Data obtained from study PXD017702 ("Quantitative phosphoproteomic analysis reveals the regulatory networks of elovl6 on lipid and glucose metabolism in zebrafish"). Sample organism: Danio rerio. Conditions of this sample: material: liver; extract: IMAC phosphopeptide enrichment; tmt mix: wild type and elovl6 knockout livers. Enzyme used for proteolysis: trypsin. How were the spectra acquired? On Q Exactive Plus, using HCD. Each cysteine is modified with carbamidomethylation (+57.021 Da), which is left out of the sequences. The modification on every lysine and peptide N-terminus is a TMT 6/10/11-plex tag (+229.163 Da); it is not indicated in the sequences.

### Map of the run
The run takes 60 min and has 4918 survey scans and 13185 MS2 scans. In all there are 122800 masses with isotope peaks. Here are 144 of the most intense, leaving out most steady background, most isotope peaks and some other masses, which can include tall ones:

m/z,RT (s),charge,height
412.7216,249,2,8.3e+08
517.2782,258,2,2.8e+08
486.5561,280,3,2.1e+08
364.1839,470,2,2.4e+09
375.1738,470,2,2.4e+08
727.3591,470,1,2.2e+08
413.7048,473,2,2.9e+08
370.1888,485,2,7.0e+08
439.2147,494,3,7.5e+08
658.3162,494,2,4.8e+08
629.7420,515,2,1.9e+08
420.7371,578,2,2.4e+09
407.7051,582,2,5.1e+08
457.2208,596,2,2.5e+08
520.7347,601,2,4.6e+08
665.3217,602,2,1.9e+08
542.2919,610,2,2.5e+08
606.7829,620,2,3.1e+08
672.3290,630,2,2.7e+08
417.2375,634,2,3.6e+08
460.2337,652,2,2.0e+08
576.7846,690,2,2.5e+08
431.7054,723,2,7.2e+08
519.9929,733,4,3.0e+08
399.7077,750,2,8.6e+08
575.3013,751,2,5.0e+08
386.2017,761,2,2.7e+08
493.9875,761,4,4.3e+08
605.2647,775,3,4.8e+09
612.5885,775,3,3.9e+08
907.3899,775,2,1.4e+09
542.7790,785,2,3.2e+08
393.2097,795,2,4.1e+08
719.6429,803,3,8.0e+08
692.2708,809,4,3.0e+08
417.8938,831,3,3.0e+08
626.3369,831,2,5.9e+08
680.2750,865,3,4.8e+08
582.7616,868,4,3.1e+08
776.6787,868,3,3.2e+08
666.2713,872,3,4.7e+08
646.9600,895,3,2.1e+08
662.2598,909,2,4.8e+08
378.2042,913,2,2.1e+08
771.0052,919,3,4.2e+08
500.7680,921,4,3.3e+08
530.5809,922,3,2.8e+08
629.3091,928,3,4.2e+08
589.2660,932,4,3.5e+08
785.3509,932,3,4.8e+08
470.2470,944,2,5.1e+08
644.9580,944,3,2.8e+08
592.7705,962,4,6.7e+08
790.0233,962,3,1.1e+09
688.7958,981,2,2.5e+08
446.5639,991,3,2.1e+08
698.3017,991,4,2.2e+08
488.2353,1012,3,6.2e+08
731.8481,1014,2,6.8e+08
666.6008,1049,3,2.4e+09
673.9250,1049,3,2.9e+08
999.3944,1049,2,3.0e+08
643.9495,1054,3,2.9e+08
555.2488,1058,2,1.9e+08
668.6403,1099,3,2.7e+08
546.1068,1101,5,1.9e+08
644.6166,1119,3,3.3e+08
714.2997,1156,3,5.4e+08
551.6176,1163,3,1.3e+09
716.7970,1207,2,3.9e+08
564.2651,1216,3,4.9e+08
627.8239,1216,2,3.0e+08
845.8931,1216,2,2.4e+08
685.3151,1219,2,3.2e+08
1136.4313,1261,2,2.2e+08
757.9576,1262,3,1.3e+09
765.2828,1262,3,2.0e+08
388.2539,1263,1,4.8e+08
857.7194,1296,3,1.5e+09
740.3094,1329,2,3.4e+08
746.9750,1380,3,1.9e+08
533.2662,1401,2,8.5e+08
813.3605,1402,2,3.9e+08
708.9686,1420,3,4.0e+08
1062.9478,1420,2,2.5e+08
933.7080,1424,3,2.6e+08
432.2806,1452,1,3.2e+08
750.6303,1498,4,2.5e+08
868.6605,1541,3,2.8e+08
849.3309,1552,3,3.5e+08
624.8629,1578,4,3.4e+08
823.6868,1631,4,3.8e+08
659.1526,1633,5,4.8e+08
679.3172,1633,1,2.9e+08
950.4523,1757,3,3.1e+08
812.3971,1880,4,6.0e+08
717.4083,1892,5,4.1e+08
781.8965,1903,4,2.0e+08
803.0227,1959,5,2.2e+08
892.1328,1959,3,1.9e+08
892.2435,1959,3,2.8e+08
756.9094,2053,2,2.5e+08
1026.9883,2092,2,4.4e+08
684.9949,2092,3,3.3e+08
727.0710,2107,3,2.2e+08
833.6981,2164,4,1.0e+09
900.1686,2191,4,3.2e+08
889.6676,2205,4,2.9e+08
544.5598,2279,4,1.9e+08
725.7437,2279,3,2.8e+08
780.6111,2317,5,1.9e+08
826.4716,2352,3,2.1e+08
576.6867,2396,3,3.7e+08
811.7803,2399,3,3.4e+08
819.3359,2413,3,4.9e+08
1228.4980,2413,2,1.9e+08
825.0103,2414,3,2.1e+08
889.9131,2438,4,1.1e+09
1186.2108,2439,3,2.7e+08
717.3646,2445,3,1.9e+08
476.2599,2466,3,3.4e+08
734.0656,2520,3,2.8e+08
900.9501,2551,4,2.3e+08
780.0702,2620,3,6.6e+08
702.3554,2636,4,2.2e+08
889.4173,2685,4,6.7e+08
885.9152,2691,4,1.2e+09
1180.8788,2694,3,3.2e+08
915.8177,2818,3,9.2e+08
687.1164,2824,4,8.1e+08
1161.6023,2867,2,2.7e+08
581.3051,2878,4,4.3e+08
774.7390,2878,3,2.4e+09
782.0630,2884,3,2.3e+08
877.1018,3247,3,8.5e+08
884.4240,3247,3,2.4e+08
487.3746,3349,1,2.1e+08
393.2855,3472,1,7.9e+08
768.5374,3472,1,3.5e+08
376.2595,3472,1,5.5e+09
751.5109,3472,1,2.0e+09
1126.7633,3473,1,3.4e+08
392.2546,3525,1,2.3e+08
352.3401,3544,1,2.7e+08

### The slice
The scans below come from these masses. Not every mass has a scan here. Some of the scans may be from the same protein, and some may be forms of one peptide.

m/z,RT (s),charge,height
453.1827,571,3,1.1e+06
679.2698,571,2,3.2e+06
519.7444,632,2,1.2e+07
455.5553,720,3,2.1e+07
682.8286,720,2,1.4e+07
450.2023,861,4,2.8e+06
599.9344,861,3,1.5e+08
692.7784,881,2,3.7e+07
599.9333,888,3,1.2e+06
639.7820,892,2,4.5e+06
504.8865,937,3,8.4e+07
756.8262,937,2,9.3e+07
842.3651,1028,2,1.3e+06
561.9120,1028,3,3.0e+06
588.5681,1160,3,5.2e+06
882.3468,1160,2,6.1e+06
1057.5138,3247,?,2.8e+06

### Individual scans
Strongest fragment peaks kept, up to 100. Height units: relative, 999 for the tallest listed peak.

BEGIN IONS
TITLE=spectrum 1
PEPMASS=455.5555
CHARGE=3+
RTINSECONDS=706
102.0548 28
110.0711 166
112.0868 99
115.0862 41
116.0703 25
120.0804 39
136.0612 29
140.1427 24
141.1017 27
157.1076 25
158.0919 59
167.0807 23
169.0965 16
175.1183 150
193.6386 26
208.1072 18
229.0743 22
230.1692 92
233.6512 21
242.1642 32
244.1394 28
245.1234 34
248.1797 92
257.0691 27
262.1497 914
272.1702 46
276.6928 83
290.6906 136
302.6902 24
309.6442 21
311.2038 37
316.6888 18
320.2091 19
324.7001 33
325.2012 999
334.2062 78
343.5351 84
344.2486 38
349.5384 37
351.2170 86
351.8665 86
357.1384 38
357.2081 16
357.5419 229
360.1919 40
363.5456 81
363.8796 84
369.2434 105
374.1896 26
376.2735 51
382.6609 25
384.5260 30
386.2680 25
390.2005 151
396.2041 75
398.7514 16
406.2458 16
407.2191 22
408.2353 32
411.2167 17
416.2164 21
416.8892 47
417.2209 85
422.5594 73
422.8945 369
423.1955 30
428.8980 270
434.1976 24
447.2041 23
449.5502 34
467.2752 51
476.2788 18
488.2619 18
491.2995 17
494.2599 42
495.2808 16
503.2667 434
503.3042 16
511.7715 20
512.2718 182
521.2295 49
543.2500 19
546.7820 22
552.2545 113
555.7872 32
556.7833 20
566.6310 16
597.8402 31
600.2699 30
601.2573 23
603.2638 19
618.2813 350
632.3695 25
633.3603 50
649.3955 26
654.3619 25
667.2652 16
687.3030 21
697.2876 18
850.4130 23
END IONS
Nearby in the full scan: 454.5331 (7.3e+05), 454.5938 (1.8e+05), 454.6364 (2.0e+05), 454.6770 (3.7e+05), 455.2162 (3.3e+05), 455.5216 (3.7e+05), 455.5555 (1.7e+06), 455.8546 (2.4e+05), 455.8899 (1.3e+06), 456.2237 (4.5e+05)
Ion assignments:
ion	m/z
y1	175.1183
y2	262.1497
y4	434.1976
y5	521.2295
y6	618.2813
y6 2+	309.6442
b1	386.2680
b1 2+	193.6386
b2 2+	242.1642
b3 2+	290.6906
b4 2+	374.1896
b8 2+	552.2545
y1-H2O	157.1076
y1-NH3	158.0919
y2-H2O	244.1394
y2-NH3	245.1234
y6-H2O	600.2699
y6-NH3	601.2573
y7-H3PO4	687.3030
b2-NH3 2+	233.6512
b4-H3PO4	649.3955
b4-H3PO4 2+	325.2012
b8-H3PO4 2+	503.2667
b8-H2O 2+	543.2500
b9-H3PO4 2+	546.7820
prec-H3PO4 3+	422.8945
prec-H2O 3+	449.5502
internal PSGD	357.1384
Imm-R-NH3	112.0868
whole tag	230.1692
Proposed peptide: RPPS(+79.97)PSGDSR - 99%

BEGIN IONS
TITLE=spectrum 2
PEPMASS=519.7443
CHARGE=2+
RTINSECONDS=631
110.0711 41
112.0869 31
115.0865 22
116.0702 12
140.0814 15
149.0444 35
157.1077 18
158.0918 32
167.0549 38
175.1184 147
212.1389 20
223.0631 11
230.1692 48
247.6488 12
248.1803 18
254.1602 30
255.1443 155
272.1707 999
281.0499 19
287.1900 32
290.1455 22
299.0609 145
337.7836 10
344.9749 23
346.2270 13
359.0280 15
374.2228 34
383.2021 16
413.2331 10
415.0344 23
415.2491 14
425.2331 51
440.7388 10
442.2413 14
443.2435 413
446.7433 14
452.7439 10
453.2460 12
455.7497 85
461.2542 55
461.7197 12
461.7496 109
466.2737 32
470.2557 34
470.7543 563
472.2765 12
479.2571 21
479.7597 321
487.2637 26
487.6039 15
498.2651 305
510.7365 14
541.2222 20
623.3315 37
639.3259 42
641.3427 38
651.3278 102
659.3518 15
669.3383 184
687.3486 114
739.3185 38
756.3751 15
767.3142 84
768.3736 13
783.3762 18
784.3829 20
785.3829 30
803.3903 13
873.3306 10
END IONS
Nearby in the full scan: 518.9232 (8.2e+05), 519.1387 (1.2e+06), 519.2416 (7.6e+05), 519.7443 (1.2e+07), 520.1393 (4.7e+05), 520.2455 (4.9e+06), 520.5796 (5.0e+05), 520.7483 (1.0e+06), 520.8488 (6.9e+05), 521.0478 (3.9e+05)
Ion assignments:
ion	m/z
y1	175.1184
y2	272.1707
y4	498.2651
b1	287.1900
b2	374.2228
b3	541.2222
b5	767.3142
y1-H2O	157.1077
y1-NH3	158.0918
y2-H2O	254.1602
y2-NH3	255.1443
y3-H2O	383.2021
b3-H3PO4	443.2435
b5-H3PO4	669.3383
a2	346.2270
a5	739.3185
prec-H3PO4 2+	470.7543
prec-H2O 2+	510.7365
Imm-R-NH3	112.0869
whole tag	230.1692
Proposed peptide: GSS(+79.97)PEPR - 65%

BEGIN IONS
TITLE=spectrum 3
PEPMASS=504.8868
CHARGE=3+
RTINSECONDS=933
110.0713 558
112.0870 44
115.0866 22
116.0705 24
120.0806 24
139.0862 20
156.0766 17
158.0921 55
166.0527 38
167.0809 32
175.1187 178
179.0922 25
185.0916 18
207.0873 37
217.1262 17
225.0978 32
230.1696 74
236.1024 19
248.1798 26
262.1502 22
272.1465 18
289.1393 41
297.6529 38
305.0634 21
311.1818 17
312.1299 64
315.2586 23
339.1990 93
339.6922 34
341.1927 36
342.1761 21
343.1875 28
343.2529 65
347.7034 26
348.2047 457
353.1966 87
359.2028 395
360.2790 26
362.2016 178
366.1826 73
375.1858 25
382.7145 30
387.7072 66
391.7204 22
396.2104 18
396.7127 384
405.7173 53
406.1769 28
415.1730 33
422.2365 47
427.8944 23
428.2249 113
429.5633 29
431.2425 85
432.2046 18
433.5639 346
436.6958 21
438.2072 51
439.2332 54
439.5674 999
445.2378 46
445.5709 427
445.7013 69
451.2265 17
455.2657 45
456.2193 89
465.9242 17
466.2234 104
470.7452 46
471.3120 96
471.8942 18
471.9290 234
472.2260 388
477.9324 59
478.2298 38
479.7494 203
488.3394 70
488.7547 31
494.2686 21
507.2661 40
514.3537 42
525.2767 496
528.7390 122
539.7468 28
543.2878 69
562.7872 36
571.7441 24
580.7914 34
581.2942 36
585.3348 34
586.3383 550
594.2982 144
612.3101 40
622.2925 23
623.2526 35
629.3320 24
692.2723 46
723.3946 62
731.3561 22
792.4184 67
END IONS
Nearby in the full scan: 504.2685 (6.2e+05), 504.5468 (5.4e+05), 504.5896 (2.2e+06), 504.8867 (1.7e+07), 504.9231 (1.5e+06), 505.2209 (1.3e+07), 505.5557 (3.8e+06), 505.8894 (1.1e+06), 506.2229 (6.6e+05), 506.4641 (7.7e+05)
Ion assignments:
ion	m/z
y1	175.1187
y2	262.1502
y3	359.2028
y5	623.2526
y5 2+	312.1299
b1	343.2529
b2	471.3120
b3	586.3383
b4	723.3946
b4 2+	362.2016
b5 2+	445.7013
y1-NH3	158.0921
y3-H2O	341.1927
y3-NH3	342.1761
y4-H3PO4	428.2249
y5-H3PO4	525.2767
y6-H3PO4	692.2723
y7-H3PO4 2+	415.1730
b4-H2O 2+	353.1966
b5-H3PO4	792.4184
b5-H3PO4 2+	396.7127
b5-H2O 2+	436.6958
b6-H3PO4 2+	445.2378
b7-H3PO4 2+	528.7390
a1	315.2586
prec-H3PO4 3+	472.2260
internal PS-H2O	167.0809
internal PS	185.0916
internal HS(+79.97)	305.0634
Imm-H	110.0713
Imm-R-NH3	112.0870
whole tag	230.1696
Proposed peptide: LQDHS(+79.97)PS(+79.97)PSR - 99%

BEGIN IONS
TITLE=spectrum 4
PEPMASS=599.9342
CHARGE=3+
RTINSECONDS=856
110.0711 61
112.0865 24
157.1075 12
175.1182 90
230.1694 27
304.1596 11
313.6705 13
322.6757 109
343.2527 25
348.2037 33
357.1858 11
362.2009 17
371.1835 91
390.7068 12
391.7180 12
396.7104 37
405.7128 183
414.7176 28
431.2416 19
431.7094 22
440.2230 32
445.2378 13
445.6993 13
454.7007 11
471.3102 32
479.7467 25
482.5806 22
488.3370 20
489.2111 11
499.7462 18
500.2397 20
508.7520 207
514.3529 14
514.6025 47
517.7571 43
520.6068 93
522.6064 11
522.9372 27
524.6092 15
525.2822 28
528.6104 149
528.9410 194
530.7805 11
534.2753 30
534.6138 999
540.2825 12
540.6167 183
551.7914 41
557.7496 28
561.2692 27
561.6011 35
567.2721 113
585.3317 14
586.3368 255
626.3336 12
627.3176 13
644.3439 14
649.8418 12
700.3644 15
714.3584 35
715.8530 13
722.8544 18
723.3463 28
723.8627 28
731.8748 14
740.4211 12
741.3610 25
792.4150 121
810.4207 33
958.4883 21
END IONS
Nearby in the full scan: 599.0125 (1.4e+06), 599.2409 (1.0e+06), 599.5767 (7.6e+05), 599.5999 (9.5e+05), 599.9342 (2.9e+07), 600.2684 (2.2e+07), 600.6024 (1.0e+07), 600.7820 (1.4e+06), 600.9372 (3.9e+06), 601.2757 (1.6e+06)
Relative to scan 3, this peptide measures about 285.14 Da heavier. Shared peaks include that scan's b1, b2, b3, b4 2+, b5 2+ and y1. Moved by the same mass, divided by the ion's charge: scan 3's y3 to 644.3439 (y5 here), y5 2+ to 454.7007 (y7 2+ here).
Ion assignments:
ion	m/z
y1	175.1182
y2	304.1596
y5	644.3439
y5 2+	322.6757
y7 2+	454.7007
b1	343.2527
b2	471.3102
b3	586.3368
b4 2+	362.2009
b5 2+	445.6993
y1-H2O	157.1075
y5-H2O	626.3336
y5-NH3	627.3176
y5-H2O 2+	313.6705
y6-H3PO4 2+	357.1858
y7-H3PO4	810.4207
y7-H3PO4 2+	405.7128
y8-H3PO4 2+	489.2111
b5-H3PO4	792.4150
b5-H3PO4 2+	396.7104
b6-H3PO4 2+	445.2378
prec-H3PO4 3+	567.2721
Imm-H	110.0711
Imm-R-NH3	112.0865
whole tag	230.1694
Proposed peptide: LQDHS(+79.97)PS(+79.97)PSRER - 99%

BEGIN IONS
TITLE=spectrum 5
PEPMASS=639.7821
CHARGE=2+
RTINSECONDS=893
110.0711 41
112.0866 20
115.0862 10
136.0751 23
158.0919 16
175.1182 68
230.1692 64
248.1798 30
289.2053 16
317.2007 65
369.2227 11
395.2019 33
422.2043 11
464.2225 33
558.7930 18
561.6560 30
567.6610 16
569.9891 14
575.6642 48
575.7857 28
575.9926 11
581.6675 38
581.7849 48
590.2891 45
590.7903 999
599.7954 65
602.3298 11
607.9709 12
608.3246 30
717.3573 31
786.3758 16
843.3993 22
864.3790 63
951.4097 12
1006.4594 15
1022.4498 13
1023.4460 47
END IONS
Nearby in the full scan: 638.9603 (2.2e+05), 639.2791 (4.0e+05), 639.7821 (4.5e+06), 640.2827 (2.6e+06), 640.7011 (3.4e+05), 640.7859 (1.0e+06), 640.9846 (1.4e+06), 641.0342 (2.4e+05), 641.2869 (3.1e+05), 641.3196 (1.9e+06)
Ion assignments:
ion	m/z
y1	175.1182
y3	395.2019
b1	317.2007
b4	602.3298
b5	717.3573
y1-NH3	158.0919
y4-H3PO4	464.2225
y8-H3PO4	864.3790
b6-H3PO4	786.3758
b7-H3PO4	843.3993
b8-H3PO4	1006.4594
a1	289.2053
prec-H3PO4 2+	590.7903
Imm-R-NH3	112.0866
Imm-Y	136.0751
whole tag	230.1692
Proposed peptide: SPSTDS(+79.97)GYR - 99%

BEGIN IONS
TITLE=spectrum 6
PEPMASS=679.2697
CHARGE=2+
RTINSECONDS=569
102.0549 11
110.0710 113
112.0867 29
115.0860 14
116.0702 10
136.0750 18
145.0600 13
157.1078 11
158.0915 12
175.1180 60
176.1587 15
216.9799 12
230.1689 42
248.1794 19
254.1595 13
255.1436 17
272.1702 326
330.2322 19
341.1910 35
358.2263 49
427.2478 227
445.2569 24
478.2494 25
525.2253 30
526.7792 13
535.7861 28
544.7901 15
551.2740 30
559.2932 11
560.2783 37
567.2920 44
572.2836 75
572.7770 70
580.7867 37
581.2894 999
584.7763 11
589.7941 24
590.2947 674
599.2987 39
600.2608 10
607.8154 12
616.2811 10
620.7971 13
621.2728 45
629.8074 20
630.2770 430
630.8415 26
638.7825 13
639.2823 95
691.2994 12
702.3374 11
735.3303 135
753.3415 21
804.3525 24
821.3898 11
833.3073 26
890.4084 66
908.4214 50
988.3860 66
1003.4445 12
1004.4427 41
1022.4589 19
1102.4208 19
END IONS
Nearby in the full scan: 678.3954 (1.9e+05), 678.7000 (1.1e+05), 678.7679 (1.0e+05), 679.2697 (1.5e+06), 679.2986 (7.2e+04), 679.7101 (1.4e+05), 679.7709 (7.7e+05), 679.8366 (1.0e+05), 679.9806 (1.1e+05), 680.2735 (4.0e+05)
Ion assignments:
ion	m/z
y1	175.1180
y2	272.1702
y6	833.3073
b1	358.2263
b2	525.2253
y1-H2O	157.1078
y1-NH3	158.0915
y2-H2O	254.1595
y2-NH3	255.1436
y3-H3PO4	341.1910
y4-H3PO4	478.2494
y6-H3PO4	735.3303
b2-H3PO4	427.2478
b5-H3PO4	821.3898
b6-H3PO4	988.3860
a1	330.2322
prec-H3PO4 2+	630.2770
Imm-H	110.0710
Imm-R-NH3	112.0867
whole tag	230.1689
Proposed peptide: QS(+79.97)PCHS(+79.97)PR - 99%

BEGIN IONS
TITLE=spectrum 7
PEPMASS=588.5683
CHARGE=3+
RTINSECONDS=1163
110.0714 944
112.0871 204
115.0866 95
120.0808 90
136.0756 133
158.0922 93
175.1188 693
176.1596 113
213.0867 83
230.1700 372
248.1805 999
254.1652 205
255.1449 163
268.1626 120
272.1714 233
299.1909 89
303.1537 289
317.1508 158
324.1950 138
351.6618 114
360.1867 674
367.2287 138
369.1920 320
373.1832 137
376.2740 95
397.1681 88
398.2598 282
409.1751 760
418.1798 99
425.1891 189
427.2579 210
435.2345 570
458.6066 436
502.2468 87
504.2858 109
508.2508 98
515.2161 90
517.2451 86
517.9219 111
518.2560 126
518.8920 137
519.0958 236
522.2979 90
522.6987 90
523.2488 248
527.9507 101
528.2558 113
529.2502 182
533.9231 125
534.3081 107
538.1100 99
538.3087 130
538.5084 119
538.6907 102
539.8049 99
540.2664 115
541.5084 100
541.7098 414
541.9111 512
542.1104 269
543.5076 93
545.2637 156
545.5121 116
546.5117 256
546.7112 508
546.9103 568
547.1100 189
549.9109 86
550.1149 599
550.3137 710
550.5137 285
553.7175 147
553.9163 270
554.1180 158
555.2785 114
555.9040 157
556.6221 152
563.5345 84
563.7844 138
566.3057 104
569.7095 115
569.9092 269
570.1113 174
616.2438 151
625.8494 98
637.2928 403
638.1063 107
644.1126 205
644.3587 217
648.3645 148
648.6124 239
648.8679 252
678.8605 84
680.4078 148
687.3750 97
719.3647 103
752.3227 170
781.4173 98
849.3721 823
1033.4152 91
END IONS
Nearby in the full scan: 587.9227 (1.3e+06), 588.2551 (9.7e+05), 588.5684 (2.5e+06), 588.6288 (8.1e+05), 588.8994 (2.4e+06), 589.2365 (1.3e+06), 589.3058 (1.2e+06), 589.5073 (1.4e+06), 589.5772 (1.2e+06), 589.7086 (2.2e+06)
Ion assignments:
ion	m/z
y1	175.1188
y2	272.1714
y3	435.2345
y5	637.2928
y6	752.3227
y7	849.3721
y7 2+	425.1891
b1	397.1681
b3 2+	317.1508
y1-NH3	158.0922
y2-NH3	255.1449
y9-H3PO4	1033.4152
b2-H3PO4	398.2598
b3-H3PO4 2+	268.1626
b4-H3PO4 2+	351.6618
b5-H3PO4 2+	409.1751
b7-H3PO4 2+	515.2161
b9-H3PO4 2+	616.2438
prec-H3PO4 3+	555.9040
Imm-H	110.0714
Imm-R-NH3	112.0871
Imm-Y	136.0756
whole tag	230.1700
Proposed peptide: S(+79.97)VHS(+79.97)DPDSDYPR - 99%

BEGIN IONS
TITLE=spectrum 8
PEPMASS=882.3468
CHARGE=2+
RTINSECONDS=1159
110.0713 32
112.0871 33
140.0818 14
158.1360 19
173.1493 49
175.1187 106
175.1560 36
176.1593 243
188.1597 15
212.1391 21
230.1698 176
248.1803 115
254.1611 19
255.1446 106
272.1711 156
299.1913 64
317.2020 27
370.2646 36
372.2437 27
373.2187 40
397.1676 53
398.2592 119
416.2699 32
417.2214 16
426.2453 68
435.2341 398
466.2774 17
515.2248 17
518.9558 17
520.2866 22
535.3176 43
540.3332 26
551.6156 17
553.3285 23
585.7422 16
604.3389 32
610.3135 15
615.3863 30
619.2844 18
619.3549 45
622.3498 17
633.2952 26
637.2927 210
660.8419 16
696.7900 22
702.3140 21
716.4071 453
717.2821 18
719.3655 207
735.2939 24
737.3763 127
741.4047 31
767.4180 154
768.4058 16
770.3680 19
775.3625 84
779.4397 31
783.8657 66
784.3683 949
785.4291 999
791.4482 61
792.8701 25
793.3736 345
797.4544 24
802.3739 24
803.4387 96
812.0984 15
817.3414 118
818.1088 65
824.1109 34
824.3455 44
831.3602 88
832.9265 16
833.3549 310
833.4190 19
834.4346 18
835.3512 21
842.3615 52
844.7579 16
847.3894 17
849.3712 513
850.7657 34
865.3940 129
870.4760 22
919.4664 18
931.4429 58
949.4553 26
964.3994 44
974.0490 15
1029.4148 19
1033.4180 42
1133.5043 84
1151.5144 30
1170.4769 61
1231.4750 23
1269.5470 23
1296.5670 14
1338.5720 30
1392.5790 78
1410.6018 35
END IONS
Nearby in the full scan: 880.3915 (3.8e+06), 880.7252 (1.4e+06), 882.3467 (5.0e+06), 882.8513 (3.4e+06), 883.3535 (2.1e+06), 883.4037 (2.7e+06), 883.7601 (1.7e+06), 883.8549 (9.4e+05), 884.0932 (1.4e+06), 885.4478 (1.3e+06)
Same neutral mass as scan 7, in a different charge state and at about the same time. The peaks in common include scan 7's b1, y1, y2, y3, y5 and y7.
Ion assignments:
ion	m/z
y1	175.1187
y2	272.1711
y3	435.2341
y5	637.2927
y7	849.3712
y8	964.3994
b1	397.1676
b3	633.2952
y2-H2O	254.1611
y2-NH3	255.1446
y3-H2O	417.2214
y5-H2O	619.2844
y6-NH3	735.2939
y7-H2O	831.3602
y9-H3PO4	1033.4180
y10-H3PO4	1170.4769
y10-H3PO4 2+	585.7422
y11-H3PO4	1269.5470
b2-H3PO4	398.2592
b3-H3PO4	535.3176
b4-H3PO4	702.3140
b5-H3PO4	817.3414
b7-H3PO4	1029.4148
b9-H3PO4	1231.4750
prec-H3PO4 2+	833.3549
Imm-H	110.0713
Imm-R-NH3	112.0871
whole tag	230.1698
Proposed peptide: S(+79.97)VHS(+79.97)DPDSDYPR - 99%

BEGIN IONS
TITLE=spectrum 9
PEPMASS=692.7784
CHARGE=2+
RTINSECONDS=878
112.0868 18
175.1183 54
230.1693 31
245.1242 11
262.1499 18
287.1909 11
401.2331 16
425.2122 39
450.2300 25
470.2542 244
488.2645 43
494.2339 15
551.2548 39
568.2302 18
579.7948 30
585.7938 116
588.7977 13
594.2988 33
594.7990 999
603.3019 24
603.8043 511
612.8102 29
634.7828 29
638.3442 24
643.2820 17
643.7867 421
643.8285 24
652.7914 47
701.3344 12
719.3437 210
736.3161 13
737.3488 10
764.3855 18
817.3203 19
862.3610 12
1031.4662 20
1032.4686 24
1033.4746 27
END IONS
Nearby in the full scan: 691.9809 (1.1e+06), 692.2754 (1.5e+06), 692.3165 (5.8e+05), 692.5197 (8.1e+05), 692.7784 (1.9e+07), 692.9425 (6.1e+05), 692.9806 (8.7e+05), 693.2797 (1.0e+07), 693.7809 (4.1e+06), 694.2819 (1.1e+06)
Ion assignments:
ion	m/z
y1	175.1183
y2	262.1499
y3	425.2122
y7	817.3203
b1	287.1909
b3	401.2331
b4	568.2302
b6	736.3161
y2-NH3	245.1242
y4-H3PO4	494.2339
y5-H3PO4	551.2548
y7-H3PO4	719.3437
b4-H3PO4	470.2542
b6-H3PO4	638.3442
b8-H3PO4	862.3610
prec-H3PO4 2+	643.7867
Imm-R-NH3	112.0868
whole tag	230.1693
Proposed peptide: GGGS(+79.97)PAGS(+79.97)YSR - 99%

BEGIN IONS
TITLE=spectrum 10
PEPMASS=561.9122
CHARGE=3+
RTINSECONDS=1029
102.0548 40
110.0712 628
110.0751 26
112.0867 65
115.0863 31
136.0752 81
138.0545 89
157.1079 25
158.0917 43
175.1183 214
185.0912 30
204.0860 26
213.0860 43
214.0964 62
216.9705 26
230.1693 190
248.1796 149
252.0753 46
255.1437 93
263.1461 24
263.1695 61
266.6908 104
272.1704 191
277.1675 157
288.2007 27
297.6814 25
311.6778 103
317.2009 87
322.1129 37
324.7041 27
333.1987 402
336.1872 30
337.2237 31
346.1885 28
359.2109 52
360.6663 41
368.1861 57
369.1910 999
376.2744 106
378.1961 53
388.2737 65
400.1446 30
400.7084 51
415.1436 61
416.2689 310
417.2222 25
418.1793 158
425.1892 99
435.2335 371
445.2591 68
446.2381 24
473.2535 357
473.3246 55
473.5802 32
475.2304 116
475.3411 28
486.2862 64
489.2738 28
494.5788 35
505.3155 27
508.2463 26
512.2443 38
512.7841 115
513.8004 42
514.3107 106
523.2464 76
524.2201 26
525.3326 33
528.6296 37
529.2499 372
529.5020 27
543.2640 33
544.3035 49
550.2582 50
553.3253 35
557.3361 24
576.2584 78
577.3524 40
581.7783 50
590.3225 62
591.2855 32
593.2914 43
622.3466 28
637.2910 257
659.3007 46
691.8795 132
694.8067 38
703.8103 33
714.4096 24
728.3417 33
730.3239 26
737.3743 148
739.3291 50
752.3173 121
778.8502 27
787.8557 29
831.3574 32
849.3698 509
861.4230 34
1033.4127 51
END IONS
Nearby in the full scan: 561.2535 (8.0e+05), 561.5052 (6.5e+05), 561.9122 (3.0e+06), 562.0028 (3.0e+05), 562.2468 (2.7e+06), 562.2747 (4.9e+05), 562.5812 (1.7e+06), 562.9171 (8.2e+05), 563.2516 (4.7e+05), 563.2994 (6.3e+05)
Compared with scan 8, this peptide measures about 79.96 Da lighter. Recurring here: that scan's y1, y2, y3, y5 and y7. Moved by the same mass: that scan's b1 to 317.2009, b3 to 553.3253.
Ion assignments:
ion	m/z
y1	175.1183
y2	272.1704
y3	435.2335
y4	550.2582
y5	637.2910
y6	752.3173
y7	849.3698
y7 2+	425.1892
b1	317.2009
b2	416.2689
b3	553.3253
b3 2+	277.1675
b4 2+	360.6663
b5 2+	418.1793
b7 2+	524.2201
y1-H2O	157.1079
y1-NH3	158.0917
y2-NH3	255.1437
y3-H2O	417.2222
y7-H2O	831.3574
y9-H3PO4	1033.4127
b4-H3PO4	622.3466
b4-H3PO4 2+	311.6778
b5-H3PO4	737.3743
b5-H3PO4 2+	369.1910
b7-H3PO4 2+	475.2304
b9-H3PO4 2+	576.2584
a2	388.2737
a3	525.3326
prec-H3PO4 3+	529.2499
internal DP-CO	185.0912
internal DP	213.0860
internal DPDS	415.1436
Imm-H	110.0712
Imm-R-NH3	112.0867
Imm-Y	136.0752
whole tag	230.1693
Proposed peptide: SVHS(+79.97)DPDSDYPR - 99%

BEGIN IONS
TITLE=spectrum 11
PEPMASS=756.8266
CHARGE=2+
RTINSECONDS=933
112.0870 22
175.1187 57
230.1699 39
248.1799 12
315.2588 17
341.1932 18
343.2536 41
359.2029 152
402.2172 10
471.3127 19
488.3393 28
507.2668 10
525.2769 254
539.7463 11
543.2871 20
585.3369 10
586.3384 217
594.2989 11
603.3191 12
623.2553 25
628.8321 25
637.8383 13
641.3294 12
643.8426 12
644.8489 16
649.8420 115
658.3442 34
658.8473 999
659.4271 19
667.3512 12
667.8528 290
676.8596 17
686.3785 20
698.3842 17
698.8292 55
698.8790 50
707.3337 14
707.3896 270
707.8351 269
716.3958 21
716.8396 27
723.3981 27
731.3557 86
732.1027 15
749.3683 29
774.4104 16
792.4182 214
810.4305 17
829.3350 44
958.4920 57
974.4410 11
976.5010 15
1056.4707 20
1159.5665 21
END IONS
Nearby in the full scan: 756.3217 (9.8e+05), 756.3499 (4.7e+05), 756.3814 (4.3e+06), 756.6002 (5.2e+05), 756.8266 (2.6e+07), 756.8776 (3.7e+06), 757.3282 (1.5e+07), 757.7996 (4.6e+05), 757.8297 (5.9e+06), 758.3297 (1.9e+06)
Same neutral mass as scan 3, in a different charge state and at about the same time. Shared peaks include that scan's b1, b2, b3, b4, y1, y3 and y5.
Ion assignments:
ion	m/z
y1	175.1187
y3	359.2029
y5	623.2553
b1	343.2536
b2	471.3127
b3	586.3384
b4	723.3981
y3-H2O	341.1932
y5-H3PO4	525.2769
y7-H3PO4	829.3350
b5-H3PO4	792.4182
b7-H3PO4	1056.4707
a1	315.2588
prec-H3PO4 2+	707.8351
Imm-R-NH3	112.0870
whole tag	230.1699
Proposed peptide: LQDHS(+79.97)PS(+79.97)PSR - 95%

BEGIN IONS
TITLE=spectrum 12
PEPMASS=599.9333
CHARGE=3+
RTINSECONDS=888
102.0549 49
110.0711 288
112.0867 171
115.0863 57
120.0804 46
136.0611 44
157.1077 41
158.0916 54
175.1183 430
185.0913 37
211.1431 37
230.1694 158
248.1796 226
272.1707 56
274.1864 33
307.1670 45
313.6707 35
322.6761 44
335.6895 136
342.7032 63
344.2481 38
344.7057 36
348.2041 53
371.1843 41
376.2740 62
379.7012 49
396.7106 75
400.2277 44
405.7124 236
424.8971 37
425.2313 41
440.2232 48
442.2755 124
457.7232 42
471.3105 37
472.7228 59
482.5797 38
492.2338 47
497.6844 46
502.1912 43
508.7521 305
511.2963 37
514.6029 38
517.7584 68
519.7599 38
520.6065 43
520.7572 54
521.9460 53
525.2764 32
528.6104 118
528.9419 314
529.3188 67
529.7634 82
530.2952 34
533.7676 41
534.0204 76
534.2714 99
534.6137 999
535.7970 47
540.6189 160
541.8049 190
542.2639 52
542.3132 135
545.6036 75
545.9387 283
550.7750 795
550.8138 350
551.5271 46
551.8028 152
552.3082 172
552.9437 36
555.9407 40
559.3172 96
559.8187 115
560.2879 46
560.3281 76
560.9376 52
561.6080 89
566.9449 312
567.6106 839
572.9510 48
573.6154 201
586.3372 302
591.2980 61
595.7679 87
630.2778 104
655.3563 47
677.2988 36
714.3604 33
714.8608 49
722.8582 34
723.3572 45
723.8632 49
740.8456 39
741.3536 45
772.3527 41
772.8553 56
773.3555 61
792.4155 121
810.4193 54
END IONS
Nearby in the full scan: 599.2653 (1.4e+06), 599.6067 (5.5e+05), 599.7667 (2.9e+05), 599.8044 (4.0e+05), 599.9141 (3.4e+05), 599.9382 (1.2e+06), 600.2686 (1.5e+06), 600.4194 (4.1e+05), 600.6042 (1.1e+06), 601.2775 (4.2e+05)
The same precursor as scan 4. Shared peaks include scan 4's b2, b3, y1 and y5 2+.
Ion assignments:
ion	m/z
y1	175.1183
y5 2+	322.6761
b2	471.3105
b3	586.3372
y1-H2O	157.1077
y1-NH3	158.0916
y5-H2O 2+	313.6707
y7-H3PO4	810.4193
y7-H3PO4 2+	405.7124
b5-H3PO4	792.4155
b5-H3PO4 2+	396.7106
Imm-E	102.0549
Imm-H	110.0711
Imm-R-NH3	112.0867
whole tag	230.1694
Proposed peptide: LQDHS(+79.97)PS(+79.97)PSRER - 55%; LQDHS(+79.97)PSPS(+79.97)RER - 35%
Too few site-determining ions to place the modification firmly.

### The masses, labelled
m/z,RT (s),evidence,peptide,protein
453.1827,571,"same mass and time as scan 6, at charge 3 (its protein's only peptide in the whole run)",QS(+79.97)PCHS(+79.97)PR,nfatc3a (rests on one peptide)
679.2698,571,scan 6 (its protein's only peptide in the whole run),QS(+79.97)PCHS(+79.97)PR,nfatc3a (rests on one peptide)
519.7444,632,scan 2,GSS(+79.97)PEPR (uncertain),"tjp2b, if the peptide is right"
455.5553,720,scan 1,RPPS(+79.97)PSGDSR,tjp2b
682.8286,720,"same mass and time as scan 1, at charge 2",RPPS(+79.97)PSGDSR,tjp2b
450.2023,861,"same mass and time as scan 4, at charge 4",LQDHS(+79.97)PS(+79.97)PSRER,tjp2b
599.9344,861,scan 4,LQDHS(+79.97)PS(+79.97)PSRER,tjp2b
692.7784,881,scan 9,GGGS(+79.97)PAGS(+79.97)YSR,tjp2b
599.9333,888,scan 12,LQDHS(+79.97)PS(+79.97)PSRER (site uncertain),tjp2b
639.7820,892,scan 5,SPSTDS(+79.97)GYR,tjp2b
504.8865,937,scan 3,LQDHS(+79.97)PS(+79.97)PSR,tjp2b
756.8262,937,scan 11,LQDHS(+79.97)PS(+79.97)PSR,tjp2b
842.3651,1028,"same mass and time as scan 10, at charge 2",SVHS(+79.97)DPDSDYPR,tjp2b
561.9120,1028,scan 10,SVHS(+79.97)DPDSDYPR,tjp2b
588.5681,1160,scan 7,S(+79.97)VHS(+79.97)DPDSDYPR,tjp2b
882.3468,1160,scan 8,S(+79.97)VHS(+79.97)DPDSDYPR,tjp2b
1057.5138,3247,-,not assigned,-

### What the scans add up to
- Scans 1, 3, 4, 5, 7, 8, 9, 10, 11 and 12: 6 peptides of Tight junction protein ZO-2b isoform X1 (tjp2b, A0AB32U188). These scans cover residues 176-185, 199-210, 259-267, 295-305 and 329-340 of its 1251 residues. Scan 2 may belong here too.